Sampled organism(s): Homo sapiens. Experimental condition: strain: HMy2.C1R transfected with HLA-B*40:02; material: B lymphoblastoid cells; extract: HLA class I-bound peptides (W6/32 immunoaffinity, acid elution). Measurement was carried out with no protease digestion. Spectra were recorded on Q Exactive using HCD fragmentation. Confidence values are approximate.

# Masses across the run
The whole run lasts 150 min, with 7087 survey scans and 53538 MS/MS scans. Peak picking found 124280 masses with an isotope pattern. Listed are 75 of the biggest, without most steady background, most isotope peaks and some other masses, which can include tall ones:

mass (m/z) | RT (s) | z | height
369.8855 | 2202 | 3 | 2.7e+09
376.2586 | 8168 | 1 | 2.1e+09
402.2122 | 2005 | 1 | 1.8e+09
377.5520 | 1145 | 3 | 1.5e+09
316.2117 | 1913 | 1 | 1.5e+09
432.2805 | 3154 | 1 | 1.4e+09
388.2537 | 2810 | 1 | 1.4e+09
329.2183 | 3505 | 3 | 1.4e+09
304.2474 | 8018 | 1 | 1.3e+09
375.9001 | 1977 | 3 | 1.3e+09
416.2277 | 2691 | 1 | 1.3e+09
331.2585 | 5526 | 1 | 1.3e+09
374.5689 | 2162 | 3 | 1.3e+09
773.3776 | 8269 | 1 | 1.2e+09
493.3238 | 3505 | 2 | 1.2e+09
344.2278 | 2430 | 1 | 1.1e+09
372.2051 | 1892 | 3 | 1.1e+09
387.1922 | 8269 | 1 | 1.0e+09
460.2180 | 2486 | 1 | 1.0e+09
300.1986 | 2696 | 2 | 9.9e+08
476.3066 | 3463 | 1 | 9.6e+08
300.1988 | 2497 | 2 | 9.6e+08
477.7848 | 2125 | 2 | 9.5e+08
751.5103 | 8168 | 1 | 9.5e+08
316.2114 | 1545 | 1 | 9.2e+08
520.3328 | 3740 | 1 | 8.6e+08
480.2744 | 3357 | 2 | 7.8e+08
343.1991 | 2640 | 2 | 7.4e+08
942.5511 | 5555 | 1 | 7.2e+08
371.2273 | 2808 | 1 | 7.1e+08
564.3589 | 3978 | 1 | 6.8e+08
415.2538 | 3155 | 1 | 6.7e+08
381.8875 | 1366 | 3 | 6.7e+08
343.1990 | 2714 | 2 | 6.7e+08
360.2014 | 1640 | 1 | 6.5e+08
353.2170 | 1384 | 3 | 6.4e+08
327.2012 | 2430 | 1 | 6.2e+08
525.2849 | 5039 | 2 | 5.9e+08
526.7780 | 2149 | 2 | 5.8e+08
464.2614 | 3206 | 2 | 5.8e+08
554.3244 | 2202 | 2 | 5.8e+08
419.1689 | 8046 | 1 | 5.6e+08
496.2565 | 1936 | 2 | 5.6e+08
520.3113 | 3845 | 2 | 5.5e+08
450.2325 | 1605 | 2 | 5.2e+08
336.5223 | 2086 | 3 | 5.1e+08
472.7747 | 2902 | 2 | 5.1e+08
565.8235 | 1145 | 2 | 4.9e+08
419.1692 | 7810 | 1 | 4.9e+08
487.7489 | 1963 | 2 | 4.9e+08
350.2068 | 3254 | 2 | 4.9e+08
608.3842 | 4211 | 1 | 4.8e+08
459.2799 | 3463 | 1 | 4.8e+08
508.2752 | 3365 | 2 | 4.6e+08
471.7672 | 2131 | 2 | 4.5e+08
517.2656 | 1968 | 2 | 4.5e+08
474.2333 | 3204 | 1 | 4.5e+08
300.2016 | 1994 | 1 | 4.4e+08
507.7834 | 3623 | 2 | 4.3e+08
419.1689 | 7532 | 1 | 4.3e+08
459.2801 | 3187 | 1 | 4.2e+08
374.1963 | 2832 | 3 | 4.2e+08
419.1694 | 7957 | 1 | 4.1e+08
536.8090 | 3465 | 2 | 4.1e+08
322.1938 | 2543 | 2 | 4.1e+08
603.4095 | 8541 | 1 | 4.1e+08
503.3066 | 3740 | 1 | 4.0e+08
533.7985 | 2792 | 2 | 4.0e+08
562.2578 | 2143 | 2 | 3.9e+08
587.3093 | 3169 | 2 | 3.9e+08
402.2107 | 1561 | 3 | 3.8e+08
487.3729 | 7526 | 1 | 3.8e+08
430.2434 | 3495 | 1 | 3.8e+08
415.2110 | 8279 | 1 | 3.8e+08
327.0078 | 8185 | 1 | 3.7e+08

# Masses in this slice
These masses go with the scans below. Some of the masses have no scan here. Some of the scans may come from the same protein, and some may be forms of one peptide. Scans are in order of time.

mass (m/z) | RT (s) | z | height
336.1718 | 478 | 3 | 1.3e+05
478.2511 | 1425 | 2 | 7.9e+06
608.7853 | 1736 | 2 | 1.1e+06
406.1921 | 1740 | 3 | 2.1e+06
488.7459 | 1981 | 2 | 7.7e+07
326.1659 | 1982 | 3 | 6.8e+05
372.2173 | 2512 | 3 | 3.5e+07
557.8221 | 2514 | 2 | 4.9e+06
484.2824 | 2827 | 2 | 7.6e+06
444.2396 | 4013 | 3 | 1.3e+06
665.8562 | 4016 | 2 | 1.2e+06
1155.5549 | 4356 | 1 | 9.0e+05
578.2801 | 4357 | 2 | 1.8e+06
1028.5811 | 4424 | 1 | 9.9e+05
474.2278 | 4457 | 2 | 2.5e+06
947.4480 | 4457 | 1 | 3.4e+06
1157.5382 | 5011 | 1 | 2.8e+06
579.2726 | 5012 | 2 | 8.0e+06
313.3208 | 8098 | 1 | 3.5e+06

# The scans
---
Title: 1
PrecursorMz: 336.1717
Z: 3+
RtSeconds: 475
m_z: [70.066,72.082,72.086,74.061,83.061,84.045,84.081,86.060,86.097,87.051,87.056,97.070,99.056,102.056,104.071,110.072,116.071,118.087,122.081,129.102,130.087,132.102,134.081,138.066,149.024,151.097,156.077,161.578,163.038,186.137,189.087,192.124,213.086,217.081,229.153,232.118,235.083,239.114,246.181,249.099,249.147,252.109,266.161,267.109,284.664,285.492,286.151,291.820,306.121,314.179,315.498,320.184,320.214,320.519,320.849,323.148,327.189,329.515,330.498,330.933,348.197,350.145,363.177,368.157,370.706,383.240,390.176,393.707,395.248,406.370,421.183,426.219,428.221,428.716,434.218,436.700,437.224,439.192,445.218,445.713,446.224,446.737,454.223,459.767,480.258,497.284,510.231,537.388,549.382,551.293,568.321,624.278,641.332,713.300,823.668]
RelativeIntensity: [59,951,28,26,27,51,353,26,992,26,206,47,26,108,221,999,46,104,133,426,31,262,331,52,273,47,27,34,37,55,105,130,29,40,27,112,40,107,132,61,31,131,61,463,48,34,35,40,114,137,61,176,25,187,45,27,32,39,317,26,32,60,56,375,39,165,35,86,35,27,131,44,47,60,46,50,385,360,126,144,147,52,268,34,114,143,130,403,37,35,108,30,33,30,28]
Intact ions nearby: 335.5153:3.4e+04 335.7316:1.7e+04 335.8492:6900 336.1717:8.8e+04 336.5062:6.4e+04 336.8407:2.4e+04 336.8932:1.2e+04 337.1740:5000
Leading candidate: HETAANHKV - probable
From: Dual E2 ubiquitin-conjugating enzyme/E3 ubiquitin-protein ligase BIRC6 (BIRC6, Q9NR09)
Ion assignments: y1 at 118.087; y2 at 246.181; y3 at 383.240; y3²⁺ at 192.124; y4 at 497.284; y4²⁺ at 249.147; y5 at 568.321; y5²⁺ at 284.664; y6²⁺ at 320.184; y7²⁺ at 370.706; b2 at 267.109; b3 at 368.157; b4 at 439.192; b5 at 510.231; b6 at 624.278; b8²⁺ at 445.218; y2-NH3 at 229.153; y4-NH3 at 480.258; y5-NH3 at 551.293; y8-H2O²⁺ at 426.219; b2-H2O at 249.099; b3-H2O at 350.145; b4-H2O at 421.183; b8-NH3²⁺ at 436.700; a2 at 239.114; prec-NH3³⁺ at 330.498; int. NH at 252.109; int. HK at 266.161; int. ANH at 323.148; immonium V at 72.082; immonium T at 74.061; immonium E-H2O at 84.045; immonium K-NH3 at 84.081; immonium N at 87.056; immonium E at 102.056; immonium H at 110.072

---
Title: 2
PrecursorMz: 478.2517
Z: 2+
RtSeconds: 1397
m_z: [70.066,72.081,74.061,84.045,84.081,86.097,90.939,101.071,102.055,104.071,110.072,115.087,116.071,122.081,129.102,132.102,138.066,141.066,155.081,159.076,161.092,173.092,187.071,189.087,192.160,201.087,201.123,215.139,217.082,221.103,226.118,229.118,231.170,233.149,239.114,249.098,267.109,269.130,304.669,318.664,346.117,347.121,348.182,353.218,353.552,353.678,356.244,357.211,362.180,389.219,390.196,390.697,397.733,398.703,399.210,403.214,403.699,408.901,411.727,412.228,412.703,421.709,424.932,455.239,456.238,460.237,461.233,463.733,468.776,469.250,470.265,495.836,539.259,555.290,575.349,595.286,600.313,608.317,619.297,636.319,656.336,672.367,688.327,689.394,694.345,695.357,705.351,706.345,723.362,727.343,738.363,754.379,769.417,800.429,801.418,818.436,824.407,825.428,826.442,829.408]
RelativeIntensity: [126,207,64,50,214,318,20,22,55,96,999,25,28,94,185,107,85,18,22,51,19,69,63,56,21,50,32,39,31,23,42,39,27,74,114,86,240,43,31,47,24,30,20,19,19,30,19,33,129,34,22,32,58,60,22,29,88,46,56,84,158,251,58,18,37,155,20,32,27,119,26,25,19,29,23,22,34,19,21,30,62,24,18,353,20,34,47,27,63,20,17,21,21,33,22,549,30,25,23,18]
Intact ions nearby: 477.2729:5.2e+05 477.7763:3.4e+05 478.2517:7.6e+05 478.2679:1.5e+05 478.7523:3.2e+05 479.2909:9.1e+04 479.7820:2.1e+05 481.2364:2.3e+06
Leading candidate: HENRVSTL - confident
From: Guanine nucleotide-binding protein subunit beta-5 (GNB5, O14775)
Ion assignments: y1 at 132.102; y2 at 233.149; y5 at 575.349; y6 at 689.394; y7 at 818.436; b2 at 267.109; b4²⁺ at 269.130; b5 at 636.319; b5²⁺ at 318.664; b6²⁺ at 362.180; b7 at 824.407; b7²⁺ at 412.703; y2-H2O at 215.139; y6-NH3 at 672.367; y7-H2O at 800.429; b2-H2O at 249.098; b5-NH3 at 619.297; b7-H2O²⁺ at 403.699; a2 at 239.114; prec-H2O²⁺ at 469.250; int. ST-CO at 161.092; int. ST at 189.087; immonium V at 72.081; immonium T at 74.061; immonium E-H2O at 84.045; immonium L/I at 86.097; immonium E at 102.055; immonium H at 110.072

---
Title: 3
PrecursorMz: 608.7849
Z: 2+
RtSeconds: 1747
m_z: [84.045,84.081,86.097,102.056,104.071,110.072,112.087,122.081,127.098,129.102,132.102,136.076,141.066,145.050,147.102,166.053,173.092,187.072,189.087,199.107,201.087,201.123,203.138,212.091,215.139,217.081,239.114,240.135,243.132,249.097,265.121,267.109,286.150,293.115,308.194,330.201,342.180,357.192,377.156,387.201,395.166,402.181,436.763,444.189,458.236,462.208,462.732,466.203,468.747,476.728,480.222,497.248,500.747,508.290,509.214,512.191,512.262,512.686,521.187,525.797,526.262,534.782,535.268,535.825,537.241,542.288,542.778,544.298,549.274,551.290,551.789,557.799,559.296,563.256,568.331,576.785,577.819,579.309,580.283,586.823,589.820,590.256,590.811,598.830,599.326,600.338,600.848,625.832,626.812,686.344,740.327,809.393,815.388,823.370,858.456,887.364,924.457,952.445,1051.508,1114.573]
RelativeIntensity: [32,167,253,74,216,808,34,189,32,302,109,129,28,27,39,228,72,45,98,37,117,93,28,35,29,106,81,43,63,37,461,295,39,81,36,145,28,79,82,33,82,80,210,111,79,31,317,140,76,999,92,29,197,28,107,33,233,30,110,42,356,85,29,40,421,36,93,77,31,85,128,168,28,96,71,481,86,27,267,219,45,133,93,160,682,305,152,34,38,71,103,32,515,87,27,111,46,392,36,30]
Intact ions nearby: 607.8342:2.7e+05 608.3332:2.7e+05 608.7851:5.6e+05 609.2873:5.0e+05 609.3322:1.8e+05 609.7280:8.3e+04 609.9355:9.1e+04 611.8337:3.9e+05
Leading candidate: SEAREIEHVM[Oxidation] - probable
From: Small ribosomal subunit protein mS34 (MRPS34, P82930)
Ion assignments: y1 at 166.053; y2 at 265.121; y3 at 402.181; y8²⁺ at 500.747; b2 at 217.081; b6 at 686.344; b7 at 815.388; b8 at 952.445; b8²⁺ at 476.728; b9 at 1051.508; b9²⁺ at 526.262; y2-CH4SO at 201.123; y8-CH4SO²⁺ at 468.747; a2 at 189.087; a8 at 924.457; prec-CH4SO²⁺ at 576.785; immonium E-H2O at 84.045; immonium L/I at 86.097; immonium E at 102.056; immonium H at 110.072; immonium R-NH3 at 112.087

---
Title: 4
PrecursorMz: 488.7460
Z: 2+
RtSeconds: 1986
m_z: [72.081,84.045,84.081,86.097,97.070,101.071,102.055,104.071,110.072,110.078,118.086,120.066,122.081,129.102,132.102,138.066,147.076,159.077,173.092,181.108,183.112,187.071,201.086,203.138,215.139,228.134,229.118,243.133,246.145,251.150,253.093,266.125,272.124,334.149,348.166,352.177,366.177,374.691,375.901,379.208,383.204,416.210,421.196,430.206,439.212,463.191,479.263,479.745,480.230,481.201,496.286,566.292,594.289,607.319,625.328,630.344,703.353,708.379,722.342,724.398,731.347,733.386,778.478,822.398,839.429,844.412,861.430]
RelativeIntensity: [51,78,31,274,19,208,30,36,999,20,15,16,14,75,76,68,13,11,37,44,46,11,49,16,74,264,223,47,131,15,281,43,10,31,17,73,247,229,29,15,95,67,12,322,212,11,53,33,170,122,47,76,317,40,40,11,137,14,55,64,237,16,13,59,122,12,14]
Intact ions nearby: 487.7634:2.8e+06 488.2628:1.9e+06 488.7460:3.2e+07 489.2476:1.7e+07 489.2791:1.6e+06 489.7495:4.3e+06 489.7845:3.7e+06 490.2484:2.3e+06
Leading candidate: HDVELHQV - confident
From: Guanine nucleotide-binding protein subunit beta-5 (GNB5, O14775)
Ion assignments: y1 at 118.086; y2 at 246.145; y3 at 383.204; y4 at 496.286; y5 at 625.328; y6 at 724.398; y7 at 839.429; b2 at 253.093; b4 at 481.201; b5 at 594.289; b6 at 731.347; b6²⁺ at 366.177; b7²⁺ at 430.206; y2-H2O at 228.134; y2-NH3 at 229.118; y4-NH3 at 479.263; y5-H2O at 607.319; y7-NH3 at 822.398; b3-H2O at 334.149; b4-H2O at 463.191; b7-H2O²⁺ at 421.196; a5 at 566.292; a6 at 703.353; prec-H2O²⁺ at 479.745; prec-NH3²⁺ at 480.230; int. EL-CO at 215.139; int. EL at 243.133; int. LH at 251.150; int. HQ at 266.125; int. LHQ at 379.208; immonium V at 72.081; immonium E-H2O at 84.045; immonium L/I at 86.097; immonium Q at 101.071; immonium E at 102.055; immonium H at 110.072

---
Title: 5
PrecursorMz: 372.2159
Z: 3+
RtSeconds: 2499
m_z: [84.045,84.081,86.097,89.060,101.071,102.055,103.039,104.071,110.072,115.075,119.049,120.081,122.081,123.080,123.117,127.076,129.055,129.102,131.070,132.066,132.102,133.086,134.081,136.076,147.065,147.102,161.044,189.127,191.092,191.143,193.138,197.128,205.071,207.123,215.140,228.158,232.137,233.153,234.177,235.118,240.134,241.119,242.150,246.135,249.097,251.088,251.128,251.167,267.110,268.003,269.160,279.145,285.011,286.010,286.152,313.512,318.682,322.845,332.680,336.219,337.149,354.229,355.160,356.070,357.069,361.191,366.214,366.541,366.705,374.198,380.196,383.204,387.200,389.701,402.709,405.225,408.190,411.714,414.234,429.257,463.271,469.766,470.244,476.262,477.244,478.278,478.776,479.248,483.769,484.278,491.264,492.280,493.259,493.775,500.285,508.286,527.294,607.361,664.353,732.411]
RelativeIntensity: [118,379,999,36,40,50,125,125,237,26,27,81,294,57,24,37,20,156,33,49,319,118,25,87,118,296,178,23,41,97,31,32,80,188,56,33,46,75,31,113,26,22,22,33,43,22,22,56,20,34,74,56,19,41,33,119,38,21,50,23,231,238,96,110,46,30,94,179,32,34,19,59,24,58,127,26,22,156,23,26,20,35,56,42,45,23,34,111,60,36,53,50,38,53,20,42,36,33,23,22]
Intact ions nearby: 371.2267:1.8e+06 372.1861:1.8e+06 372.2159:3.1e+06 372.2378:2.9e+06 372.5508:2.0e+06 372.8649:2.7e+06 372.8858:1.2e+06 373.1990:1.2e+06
Leading candidate: KEIHIQPHL - confident
From: Dual E2 ubiquitin-conjugating enzyme/E3 ubiquitin-protein ligase BIRC6 (BIRC6, Q9NR09)
Ion assignments: y1 at 132.102; y2 at 269.160; y3 at 366.214; y5 at 607.361; y7²⁺ at 429.257; y8²⁺ at 493.775; b4 at 508.286; b8²⁺ at 492.280; y4-H2O at 476.262; y4-NH3 at 477.244; b2-H2O at 240.134; b2-NH3 at 241.119; b4-NH3 at 491.264; b4-NH3²⁺ at 246.135; b6-NH3 at 732.411; b6-NH3²⁺ at 366.705; b8-NH3²⁺ at 483.769; prec-NH3³⁺ at 366.541; int. EIH at 380.196; immonium E-H2O at 84.045; immonium K-NH3 at 84.081; immonium L/I at 86.097; immonium Q at 101.071; immonium E at 102.055; immonium H at 110.072

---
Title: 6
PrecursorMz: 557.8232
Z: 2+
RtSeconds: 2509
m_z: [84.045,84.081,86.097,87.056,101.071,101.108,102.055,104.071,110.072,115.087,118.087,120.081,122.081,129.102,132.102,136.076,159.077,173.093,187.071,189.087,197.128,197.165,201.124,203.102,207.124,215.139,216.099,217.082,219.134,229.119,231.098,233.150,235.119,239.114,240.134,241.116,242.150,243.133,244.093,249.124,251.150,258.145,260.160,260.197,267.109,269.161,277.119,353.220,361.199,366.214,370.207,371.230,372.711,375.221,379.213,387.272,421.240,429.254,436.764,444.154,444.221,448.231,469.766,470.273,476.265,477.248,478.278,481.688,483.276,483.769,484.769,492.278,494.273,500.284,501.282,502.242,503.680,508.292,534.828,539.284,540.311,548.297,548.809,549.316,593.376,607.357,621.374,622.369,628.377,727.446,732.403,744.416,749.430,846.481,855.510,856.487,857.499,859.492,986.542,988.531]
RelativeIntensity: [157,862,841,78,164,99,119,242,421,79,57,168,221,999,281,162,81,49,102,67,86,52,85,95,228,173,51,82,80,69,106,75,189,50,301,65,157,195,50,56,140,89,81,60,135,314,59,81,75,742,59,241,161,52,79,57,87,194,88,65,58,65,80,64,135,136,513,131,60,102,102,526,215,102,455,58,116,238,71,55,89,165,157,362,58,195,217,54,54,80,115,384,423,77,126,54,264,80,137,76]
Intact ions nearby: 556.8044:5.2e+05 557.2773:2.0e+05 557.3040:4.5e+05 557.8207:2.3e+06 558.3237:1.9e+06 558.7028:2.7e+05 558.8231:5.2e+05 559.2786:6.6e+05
Same neutral mass as scan 5, in a different charge state and at about the same time. Recurring here: scan 5's b4, b8²⁺, y1, y2, y3, y5 and y7²⁺.
Leading candidate: KEIHIQPHL - confident
From: Dual E2 ubiquitin-conjugating enzyme/E3 ubiquitin-protein ligase BIRC6 (BIRC6, Q9NR09)
Ion assignments: y1 at 132.102; y2 at 269.161; y3 at 366.214; y4 at 494.273; y5 at 607.357; y6 at 744.416; y6²⁺ at 372.711; y7 at 857.499; y7²⁺ at 429.254; y8 at 986.542; b2 at 258.145; b3 at 371.230; b4 at 508.292; b5 at 621.374; b6 at 749.430; b6²⁺ at 375.221; b7 at 846.481; b8²⁺ at 492.278; y2-H2O at 251.150; y4-H2O at 476.265; y4-NH3 at 477.248; y8-H2O²⁺ at 484.769; b2-H2O at 240.134; b2-NH3 at 241.116; b3-H2O at 353.220; b6-NH3 at 732.403; a1 at 101.108; a5 at 593.376; int. PH-CO at 207.124; int. EI-CO at 215.139; int. PH at 235.119; int. IQ at 242.150; int. EI at 243.133; immonium E-H2O at 84.045; immonium K-NH3 at 84.081; immonium L/I at 86.097; immonium Q at 101.071; immonium E at 102.055; immonium H at 110.072

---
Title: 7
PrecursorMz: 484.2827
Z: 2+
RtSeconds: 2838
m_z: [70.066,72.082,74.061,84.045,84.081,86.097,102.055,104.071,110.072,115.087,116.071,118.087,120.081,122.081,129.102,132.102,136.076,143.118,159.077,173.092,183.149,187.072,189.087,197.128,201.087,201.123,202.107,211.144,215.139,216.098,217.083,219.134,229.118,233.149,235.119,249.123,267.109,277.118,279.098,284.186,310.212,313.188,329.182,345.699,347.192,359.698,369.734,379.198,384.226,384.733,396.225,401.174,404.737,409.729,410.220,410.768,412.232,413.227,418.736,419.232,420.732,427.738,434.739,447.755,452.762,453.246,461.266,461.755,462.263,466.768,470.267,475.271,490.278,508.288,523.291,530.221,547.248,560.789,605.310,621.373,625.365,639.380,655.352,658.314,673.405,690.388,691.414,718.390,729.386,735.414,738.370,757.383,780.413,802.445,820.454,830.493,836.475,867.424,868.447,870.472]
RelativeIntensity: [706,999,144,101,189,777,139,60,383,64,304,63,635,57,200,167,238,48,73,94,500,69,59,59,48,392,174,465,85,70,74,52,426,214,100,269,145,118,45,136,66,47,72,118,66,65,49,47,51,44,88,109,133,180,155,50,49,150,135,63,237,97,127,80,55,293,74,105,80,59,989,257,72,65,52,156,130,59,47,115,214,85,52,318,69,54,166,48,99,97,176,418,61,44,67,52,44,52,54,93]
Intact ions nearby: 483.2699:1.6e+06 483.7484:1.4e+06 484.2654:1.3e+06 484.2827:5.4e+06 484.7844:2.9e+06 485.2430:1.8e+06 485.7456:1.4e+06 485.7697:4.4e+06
Leading candidate: HEKLLNTL - confident
From: Dual E2 ubiquitin-conjugating enzyme/E3 ubiquitin-protein ligase BIRC6 (BIRC6, Q9NR09)
Ion assignments: y1 at 132.102; y2 at 233.149; y3 at 347.192; y7 at 830.493; b2 at 267.109; b4 at 508.288; b5 at 621.373; b6 at 735.414; b7²⁺ at 418.736; y2-H2O at 215.139; y3-H2O at 329.182; b4-H2O at 490.278; b6-NH3 at 718.390; b6-NH3²⁺ at 359.698; b7-H2O²⁺ at 409.729; b7-NH3²⁺ at 410.220; prec-H2O²⁺ at 475.271; immonium T at 74.061; immonium E-H2O at 84.045; immonium K-NH3 at 84.081; immonium L/I at 86.097; immonium E at 102.055; immonium H at 110.072

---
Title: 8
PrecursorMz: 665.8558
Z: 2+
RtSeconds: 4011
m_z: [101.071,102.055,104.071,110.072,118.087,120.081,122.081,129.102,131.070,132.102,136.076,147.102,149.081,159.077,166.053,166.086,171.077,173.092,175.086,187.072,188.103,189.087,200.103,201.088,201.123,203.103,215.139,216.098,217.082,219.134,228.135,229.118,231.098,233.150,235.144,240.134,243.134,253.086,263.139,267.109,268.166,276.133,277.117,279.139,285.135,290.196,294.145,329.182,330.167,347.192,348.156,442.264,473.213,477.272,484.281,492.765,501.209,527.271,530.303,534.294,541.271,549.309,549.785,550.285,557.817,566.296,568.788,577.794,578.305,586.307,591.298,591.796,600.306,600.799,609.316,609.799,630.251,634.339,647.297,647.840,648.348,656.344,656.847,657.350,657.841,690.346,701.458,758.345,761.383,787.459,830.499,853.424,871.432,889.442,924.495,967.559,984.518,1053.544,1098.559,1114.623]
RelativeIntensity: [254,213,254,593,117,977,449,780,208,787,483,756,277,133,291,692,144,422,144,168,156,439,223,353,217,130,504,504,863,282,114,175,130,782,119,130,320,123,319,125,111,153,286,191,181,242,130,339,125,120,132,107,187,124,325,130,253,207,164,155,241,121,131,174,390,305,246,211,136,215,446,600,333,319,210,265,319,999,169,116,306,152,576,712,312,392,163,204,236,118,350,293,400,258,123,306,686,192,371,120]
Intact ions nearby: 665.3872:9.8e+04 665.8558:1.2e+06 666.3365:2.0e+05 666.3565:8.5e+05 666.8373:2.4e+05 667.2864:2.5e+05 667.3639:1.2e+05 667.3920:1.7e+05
Compared with scan 7, the neutral mass is about 363.15 Da heavier. Recurring here: scan 7's y1, y2, y3 and y7. Moved by the same mass, divided by the ion's charge: scan 7's b2 to 630.251 (b5 here), b4 to 871.432 (b7 here), b5 to 984.518 (b8 here), b6 to 1098.559 (b9 here), b7²⁺ to 600.306 (b10²⁺ here).
Leading candidate: SEFHEKLLNTL - confident
From: Dual E2 ubiquitin-conjugating enzyme/E3 ubiquitin-protein ligase BIRC6 (BIRC6, Q9NR09)
Ion assignments: y1 at 132.102; y2 at 233.150; y3 at 347.192; y6 at 701.458; y7 at 830.499; y8 at 967.559; y8²⁺ at 484.281; y9 at 1114.623; y9²⁺ at 557.817; b2 at 217.082; b4 at 501.209; b5 at 630.251; b6 at 758.345; b7 at 871.432; b8 at 984.518; b8²⁺ at 492.765; b9 at 1098.559; b9²⁺ at 549.785; b10²⁺ at 600.306; y2-H2O at 215.139; y3-H2O at 329.182; y3-NH3 at 330.167; y4-H2O at 442.264; y9-NH3²⁺ at 549.309; b7-H2O at 853.424; b9-NH3²⁺ at 541.271; b10-H2O²⁺ at 591.298; b10-NH3²⁺ at 591.796; a2 at 189.087; a4 at 473.213; prec-H2O²⁺ at 656.847; int. NT-CO at 188.103; int. NT at 216.098; int. LN at 228.135; int. HE at 267.109; int. EF at 277.117; int. FH at 285.135; immonium E at 102.055; immonium H at 110.072; immonium F at 120.081; b9²⁺ isotope at 550.285; prec-H2O²⁺ isotope at 657.350

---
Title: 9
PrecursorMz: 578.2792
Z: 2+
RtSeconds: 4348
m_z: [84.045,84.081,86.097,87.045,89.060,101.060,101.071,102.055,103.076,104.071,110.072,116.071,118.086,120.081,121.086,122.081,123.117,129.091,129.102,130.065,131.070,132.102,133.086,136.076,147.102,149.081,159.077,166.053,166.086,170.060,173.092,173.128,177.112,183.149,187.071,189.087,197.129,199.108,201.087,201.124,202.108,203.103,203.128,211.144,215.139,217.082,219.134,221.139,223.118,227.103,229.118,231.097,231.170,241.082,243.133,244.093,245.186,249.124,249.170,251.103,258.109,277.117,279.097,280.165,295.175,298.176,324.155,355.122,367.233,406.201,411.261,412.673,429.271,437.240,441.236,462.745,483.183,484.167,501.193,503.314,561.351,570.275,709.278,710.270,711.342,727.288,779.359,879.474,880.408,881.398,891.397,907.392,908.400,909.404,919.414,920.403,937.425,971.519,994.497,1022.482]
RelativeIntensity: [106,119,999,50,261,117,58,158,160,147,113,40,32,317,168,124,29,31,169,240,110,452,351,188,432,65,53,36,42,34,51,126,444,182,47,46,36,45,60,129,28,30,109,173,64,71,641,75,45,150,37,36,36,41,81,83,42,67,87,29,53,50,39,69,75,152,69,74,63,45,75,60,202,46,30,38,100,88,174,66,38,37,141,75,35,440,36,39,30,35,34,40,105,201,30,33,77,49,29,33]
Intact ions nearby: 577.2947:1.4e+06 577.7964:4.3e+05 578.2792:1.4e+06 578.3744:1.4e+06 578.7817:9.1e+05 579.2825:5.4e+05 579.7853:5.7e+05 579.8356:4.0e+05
Leading candidate: QENEPEPLSL - confident
From: SAM domain-containing protein SAMSN-1 (SAMSN1, Q9NSI8)
Ion assignments: y1 at 132.102; y2 at 219.134; y4 at 429.271; b2 at 258.109; b4 at 501.193; b6 at 727.288; b8 at 937.425; y2-H2O at 201.124; y4-H2O at 411.261; b2-NH3 at 241.082; b3-NH3 at 355.122; b4-H2O at 483.183; b4-NH3 at 484.167; b6-H2O at 709.278; b8-H2O at 919.414; b8-NH3 at 920.403; a1 at 101.071; int. PLS-H2O at 280.165; int. PLS at 298.176; int. PEP at 324.155; int. PEPL at 437.240; immonium E-H2O at 84.045; immonium L/I at 86.097; immonium E at 102.055

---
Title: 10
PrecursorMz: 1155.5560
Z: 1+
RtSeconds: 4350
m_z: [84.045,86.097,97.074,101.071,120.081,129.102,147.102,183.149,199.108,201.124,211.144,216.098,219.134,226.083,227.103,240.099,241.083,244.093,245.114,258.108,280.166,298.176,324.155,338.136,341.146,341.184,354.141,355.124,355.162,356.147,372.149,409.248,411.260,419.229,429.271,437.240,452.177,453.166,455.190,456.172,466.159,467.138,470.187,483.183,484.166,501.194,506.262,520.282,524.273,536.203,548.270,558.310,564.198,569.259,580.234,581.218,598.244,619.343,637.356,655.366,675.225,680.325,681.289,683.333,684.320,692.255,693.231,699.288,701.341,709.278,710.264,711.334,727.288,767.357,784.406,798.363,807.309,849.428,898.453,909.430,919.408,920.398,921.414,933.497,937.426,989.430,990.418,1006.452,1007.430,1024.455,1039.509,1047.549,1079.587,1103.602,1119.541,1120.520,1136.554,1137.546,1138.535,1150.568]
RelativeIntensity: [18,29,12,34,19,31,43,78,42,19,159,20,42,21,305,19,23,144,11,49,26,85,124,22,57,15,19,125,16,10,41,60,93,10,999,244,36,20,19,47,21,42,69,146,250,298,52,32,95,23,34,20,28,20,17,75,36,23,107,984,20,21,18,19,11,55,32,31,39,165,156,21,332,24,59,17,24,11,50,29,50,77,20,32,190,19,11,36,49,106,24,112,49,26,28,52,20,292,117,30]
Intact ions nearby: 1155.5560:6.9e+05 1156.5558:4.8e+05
Same neutral mass as scan 9, in a different charge state and at about the same time. Recurring here: scan 9's b2, b4, b6, b8, y2 and y4.
Leading candidate: QENEPEPLSL - confident
From: SAM domain-containing protein SAMSN-1 (SAMSN1, Q9NSI8)
Ion assignments: y2 at 219.134; y4 at 429.271; y5 at 558.310; y6 at 655.366; y7 at 784.406; y8 at 898.453; b2 at 258.108; b3 at 372.149; b4 at 501.194; b5 at 598.244; b6 at 727.288; b8 at 937.426; b9 at 1024.455; y2-H2O at 201.124; y4-H2O at 411.260; y6-H2O at 637.356; b5-H2O at 580.234; b5-NH3 at 581.218; b6-H2O at 709.278; b6-NH3 at 710.264; b7-NH3 at 807.309; b8-H2O at 919.408; b8-NH3 at 920.398; b9-H2O at 1006.452; b9-NH3 at 1007.430; a1 at 101.071; a8 at 909.430; prec-H2O at 1137.546; prec-NH3 at 1138.535; int. PL-CO at 183.149; int. EP-CO at 199.108; int. PL at 211.144; int. EN-CO at 216.098; int. EN-H2O at 226.083; int. EP at 227.103; int. EN at 244.093; int. PLS-H2O at 280.166; int. PLS at 298.176; int. PEP at 324.155; int. EPE-H2O at 338.136; int. NEP at 341.146; int. EPE at 356.147; int. PEPL at 437.240; int. ENEP at 470.187; int. PEPLS at 524.273; immonium E-H2O at 84.045; immonium L/I at 86.097

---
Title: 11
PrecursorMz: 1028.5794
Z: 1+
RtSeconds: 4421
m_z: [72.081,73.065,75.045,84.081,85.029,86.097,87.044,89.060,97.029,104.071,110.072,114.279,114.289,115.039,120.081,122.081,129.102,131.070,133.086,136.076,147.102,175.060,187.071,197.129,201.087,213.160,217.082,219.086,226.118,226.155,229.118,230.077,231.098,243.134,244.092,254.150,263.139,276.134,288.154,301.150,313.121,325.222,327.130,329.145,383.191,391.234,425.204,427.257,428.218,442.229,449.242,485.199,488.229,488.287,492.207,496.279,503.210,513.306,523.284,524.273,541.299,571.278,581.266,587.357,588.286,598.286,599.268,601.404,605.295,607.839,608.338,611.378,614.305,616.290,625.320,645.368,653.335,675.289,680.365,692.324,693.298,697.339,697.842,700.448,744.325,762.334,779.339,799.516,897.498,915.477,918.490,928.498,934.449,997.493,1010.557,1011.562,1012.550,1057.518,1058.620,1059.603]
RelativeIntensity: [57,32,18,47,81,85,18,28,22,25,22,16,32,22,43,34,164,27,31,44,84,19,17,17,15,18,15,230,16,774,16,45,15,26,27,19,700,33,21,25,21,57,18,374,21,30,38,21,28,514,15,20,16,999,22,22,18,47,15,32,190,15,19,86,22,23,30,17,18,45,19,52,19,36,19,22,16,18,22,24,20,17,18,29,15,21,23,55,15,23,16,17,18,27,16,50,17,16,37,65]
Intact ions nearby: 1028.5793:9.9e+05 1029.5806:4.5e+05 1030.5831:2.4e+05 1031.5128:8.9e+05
Leading candidate: NDVLVPKPF - confident
From: Ribosomal biogenesis protein LAS1L (LAS1L, Q9Y4W2)
Ion assignments: y2 at 263.139; y3 at 391.234; y4 at 488.287; y5 at 587.357; y7 at 799.516; b2 at 230.077; b3 at 329.145; b4 at 442.229; b5 at 541.299; b4-NH3 at 425.204; b5-H2O at 523.284; b5-NH3 at 524.273; a3 at 301.150; a5 at 513.306; prec-NH3 at 1011.562; int. VP at 197.129; int. VL at 213.160; int. PK at 226.155; int. VPK at 325.222; int. DVLV at 427.257; immonium V at 72.081; immonium K-NH3 at 84.081; immonium L/I at 86.097; immonium F at 120.081

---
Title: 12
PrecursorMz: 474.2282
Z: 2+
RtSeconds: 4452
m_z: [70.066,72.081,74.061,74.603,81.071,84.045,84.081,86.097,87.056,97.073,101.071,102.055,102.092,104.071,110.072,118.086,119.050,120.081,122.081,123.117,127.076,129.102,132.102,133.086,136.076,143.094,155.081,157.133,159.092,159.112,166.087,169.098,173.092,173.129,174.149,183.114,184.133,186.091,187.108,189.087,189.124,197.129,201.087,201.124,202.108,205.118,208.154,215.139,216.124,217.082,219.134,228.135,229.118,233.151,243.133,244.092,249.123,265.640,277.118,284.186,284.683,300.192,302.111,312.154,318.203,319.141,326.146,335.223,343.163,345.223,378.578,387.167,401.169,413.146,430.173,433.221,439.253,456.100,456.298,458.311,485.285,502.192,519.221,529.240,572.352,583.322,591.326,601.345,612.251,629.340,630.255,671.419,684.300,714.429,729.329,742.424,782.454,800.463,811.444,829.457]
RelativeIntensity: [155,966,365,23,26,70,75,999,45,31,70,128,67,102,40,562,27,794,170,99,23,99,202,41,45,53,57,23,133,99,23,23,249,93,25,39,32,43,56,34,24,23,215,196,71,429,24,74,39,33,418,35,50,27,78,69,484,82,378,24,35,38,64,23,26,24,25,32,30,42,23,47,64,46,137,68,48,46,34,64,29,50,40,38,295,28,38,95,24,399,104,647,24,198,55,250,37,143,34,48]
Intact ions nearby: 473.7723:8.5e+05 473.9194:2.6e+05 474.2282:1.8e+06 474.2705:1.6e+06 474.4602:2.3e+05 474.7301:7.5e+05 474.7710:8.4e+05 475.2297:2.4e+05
Leading candidate: AEWDQVTV - confident
From: Ribosomal biogenesis protein LAS1L (LAS1L, Q9Y4W2)
Ion assignments: y1 at 118.086; y2 at 219.134; y3 at 318.203; b2 at 201.087; b3 at 387.167; b4 at 502.192; b5 at 630.255; b6 at 729.329; y2-H2O at 201.124; y3-H2O at 300.192; a2 at 173.092; int. DQV at 343.163; int. WDQ at 430.173; int. WDQV at 529.240; immonium V at 72.081; immonium T at 74.061; immonium E-H2O at 84.045; immonium Q at 101.071; immonium E at 102.055; immonium W at 159.092
Probable co-eluting peptide: FEVNLRAV, 2+, precursor 474.27. Ions: y2 at 189.124; b2 at 277.118; y3 at 345.223; y4 at 458.311; y5 at 572.352; y6 at 671.419; y7 at 800.463

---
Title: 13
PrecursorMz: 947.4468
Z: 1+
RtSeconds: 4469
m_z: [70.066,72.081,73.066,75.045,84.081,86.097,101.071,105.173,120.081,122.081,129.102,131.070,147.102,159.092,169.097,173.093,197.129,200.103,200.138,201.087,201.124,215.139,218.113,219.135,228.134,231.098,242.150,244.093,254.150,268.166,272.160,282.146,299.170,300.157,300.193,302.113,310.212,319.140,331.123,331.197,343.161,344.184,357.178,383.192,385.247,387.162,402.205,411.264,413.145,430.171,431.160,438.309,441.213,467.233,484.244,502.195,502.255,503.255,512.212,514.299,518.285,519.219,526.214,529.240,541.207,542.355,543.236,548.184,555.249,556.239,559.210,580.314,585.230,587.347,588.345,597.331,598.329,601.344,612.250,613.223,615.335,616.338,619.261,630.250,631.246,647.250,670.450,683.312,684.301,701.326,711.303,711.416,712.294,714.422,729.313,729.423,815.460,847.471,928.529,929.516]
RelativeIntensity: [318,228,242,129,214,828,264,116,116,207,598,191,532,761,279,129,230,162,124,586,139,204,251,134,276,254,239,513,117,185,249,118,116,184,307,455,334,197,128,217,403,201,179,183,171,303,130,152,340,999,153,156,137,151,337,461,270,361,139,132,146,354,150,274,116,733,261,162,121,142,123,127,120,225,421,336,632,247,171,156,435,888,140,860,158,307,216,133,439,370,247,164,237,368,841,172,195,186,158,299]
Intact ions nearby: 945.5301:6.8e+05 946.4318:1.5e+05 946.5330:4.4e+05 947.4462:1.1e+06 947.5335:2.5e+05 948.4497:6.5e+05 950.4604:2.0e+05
The same neutral mass as scan 12, in a different charge state and at about the same time. Shared peaks include scan 12's b2, b3, b4, b5, b6 and y2.
Leading candidate: AEWDQVTV - confident
From: Ribosomal biogenesis protein LAS1L (LAS1L, Q9Y4W2)
Ion assignments: y2 at 219.135; b2 at 201.087; b3 at 387.162; b4 at 502.195; b5 at 630.250; b6 at 729.313; y2-H2O at 201.124; y3-H2O at 300.193; b5-H2O at 612.250; b5-NH3 at 613.223; b6-H2O at 711.303; b6-NH3 at 712.294; a2 at 173.093; a6 at 701.326; immonium V at 72.081; immonium Q at 101.071; immonium W at 159.092

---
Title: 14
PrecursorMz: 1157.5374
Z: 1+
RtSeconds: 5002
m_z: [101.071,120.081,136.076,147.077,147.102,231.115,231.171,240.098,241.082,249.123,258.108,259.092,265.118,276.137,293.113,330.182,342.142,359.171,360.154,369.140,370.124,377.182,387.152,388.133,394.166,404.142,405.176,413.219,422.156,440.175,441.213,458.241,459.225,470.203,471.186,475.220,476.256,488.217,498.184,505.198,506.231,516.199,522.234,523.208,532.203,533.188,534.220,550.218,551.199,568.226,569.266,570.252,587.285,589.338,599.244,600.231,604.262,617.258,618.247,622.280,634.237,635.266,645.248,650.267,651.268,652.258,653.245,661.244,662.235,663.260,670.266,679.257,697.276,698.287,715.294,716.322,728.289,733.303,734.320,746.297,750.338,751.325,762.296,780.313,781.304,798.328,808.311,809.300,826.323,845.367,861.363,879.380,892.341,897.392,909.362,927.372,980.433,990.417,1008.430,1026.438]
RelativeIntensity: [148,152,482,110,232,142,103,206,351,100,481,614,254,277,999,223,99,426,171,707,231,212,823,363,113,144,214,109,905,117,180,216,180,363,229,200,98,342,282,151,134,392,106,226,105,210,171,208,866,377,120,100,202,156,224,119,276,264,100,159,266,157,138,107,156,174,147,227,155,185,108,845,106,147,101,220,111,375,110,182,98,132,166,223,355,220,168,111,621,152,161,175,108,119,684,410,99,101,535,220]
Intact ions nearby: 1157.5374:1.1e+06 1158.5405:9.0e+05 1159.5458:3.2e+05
Leading candidate: YEEEQFTVL - confident
From: Ribosomal biogenesis protein LAS1L (LAS1L, Q9Y4W2)
Ion assignments: y2 at 231.171; b2 at 293.113; b3 at 422.156; b4 at 551.199; b5 at 679.257; b6 at 826.323; b7 at 927.372; b8 at 1026.438; y5-H2O at 589.338; b4-H2O at 533.188; b5-H2O at 661.244; b5-NH3 at 662.235; b6-H2O at 808.311; b6-NH3 at 809.300; b7-H2O at 909.362; b8-H2O at 1008.430; a2 at 265.118; a6 at 798.328; int. QFT-H2O at 359.171; int. EEQ-H2O at 369.140; int. EEE-H2O at 370.124; int. QFT at 377.182; int. EEQ at 387.152; int. EEE at 388.133; int. EQF at 405.176; int. EEQF at 534.220; immonium Q at 101.071; immonium F at 120.081; immonium Y at 136.076

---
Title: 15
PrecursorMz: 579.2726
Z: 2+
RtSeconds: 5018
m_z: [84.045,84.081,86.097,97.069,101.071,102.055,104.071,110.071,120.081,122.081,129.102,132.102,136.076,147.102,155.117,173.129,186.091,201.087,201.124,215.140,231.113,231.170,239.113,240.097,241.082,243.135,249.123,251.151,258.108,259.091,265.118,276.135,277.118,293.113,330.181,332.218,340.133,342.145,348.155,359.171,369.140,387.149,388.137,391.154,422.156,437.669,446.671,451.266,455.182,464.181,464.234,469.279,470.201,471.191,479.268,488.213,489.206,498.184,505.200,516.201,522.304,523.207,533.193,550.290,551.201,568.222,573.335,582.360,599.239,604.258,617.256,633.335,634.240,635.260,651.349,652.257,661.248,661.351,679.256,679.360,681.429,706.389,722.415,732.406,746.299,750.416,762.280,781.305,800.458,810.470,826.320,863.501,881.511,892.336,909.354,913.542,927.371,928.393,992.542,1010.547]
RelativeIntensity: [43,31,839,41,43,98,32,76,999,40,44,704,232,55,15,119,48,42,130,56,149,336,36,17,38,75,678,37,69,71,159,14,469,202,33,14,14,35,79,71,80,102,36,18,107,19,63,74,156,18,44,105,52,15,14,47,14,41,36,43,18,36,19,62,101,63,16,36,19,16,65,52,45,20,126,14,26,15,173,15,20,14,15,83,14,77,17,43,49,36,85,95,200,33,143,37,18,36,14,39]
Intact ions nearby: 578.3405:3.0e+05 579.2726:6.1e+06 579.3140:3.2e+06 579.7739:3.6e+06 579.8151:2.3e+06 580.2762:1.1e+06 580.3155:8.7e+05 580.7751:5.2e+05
Same neutral mass as scan 14, at another charge and at about the same time. The peaks in common include that scan's b2, b3, b4, b5, b6, b7 and y2.
Leading candidate: YEEEQFTVL - confident
From: Ribosomal biogenesis protein LAS1L (LAS1L, Q9Y4W2)
Ion assignments: y1 at 132.102; y2 at 231.170; y3 at 332.218; b2 at 293.113; b3 at 422.156; b4 at 551.201; b5 at 679.256; b6 at 826.320; b7 at 927.371; b5-H2O at 661.248; b7-H2O at 909.354; a2 at 265.118; int. TV-CO at 173.129; int. TV at 201.124; int. FT-H2O at 231.113; int. EQ-H2O at 240.097; int. EE-H2O at 241.082; int. FT at 249.123; int. EQ at 258.108; int. EE at 259.091; int. QF at 276.135; int. EEQ-H2O at 369.140; int. EEQ at 387.149; int. EEE at 388.137; immonium E-H2O at 84.045; immonium L/I at 86.097; immonium Q at 101.071; immonium E at 102.055; immonium F at 120.081; immonium Y at 136.076
Probable co-eluting peptide: FEAEVLHTVL, 2+, precursor 579.31. Ions: b2 at 277.118; b3 at 348.155; y4 at 469.279; y5 at 582.360; y6 at 681.429; y7 at 810.470; y8 at 881.511; y9 at 1010.547

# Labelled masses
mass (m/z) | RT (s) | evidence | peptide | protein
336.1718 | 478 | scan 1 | HETAANHKV | BIRC6
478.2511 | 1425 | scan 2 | HENRVSTL | GNB5
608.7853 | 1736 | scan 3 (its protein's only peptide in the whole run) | SEAREIEHVM[Oxidation] | MRPS34 (rests on one peptide)
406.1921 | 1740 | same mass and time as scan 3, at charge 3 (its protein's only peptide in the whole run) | SEAREIEHVM[Oxidation] | MRPS34 (rests on one peptide)
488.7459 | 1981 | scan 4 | HDVELHQV | GNB5
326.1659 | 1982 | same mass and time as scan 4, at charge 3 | HDVELHQV | GNB5
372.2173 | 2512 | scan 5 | KEIHIQPHL | BIRC6
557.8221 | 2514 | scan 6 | KEIHIQPHL | BIRC6
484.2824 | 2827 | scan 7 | HEKLLNTL | BIRC6
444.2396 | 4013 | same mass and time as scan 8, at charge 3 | SEFHEKLLNTL | BIRC6
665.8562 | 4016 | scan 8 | SEFHEKLLNTL | BIRC6
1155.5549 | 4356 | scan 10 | QENEPEPLSL | SAMSN1
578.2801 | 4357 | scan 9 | QENEPEPLSL | SAMSN1
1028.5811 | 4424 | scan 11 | NDVLVPKPF | LAS1L
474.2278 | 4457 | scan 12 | AEWDQVTV | LAS1L
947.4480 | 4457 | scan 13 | AEWDQVTV | LAS1L
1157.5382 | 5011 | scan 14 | YEEEQFTVL | LAS1L
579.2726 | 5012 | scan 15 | YEEEQFTVL | LAS1L
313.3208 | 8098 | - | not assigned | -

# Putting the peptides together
- Scans 1, 5, 6, 7 and 8: 4 peptides of Dual E2 ubiquitin-conjugating enzyme/E3 ubiquitin-protein ligase BIRC6 (BIRC6, Q9NR09). These scans cover residues 205-213, 1325-1335 and 3221-3229 of its 4857 residues.
- Scans 2 and 4: 2 peptides of Guanine nucleotide-binding protein subunit beta-5 (GNB5, O14775). These scans cover residues 76-83 and 366-373 of its 395 residues.
- Scans 11, 12, 13, 14 and 15: 3 peptides of Ribosomal biogenesis protein LAS1L (LAS1L, Q9Y4W2). These scans cover residues 49-56, 276-284 and 370-378 of its 734 residues.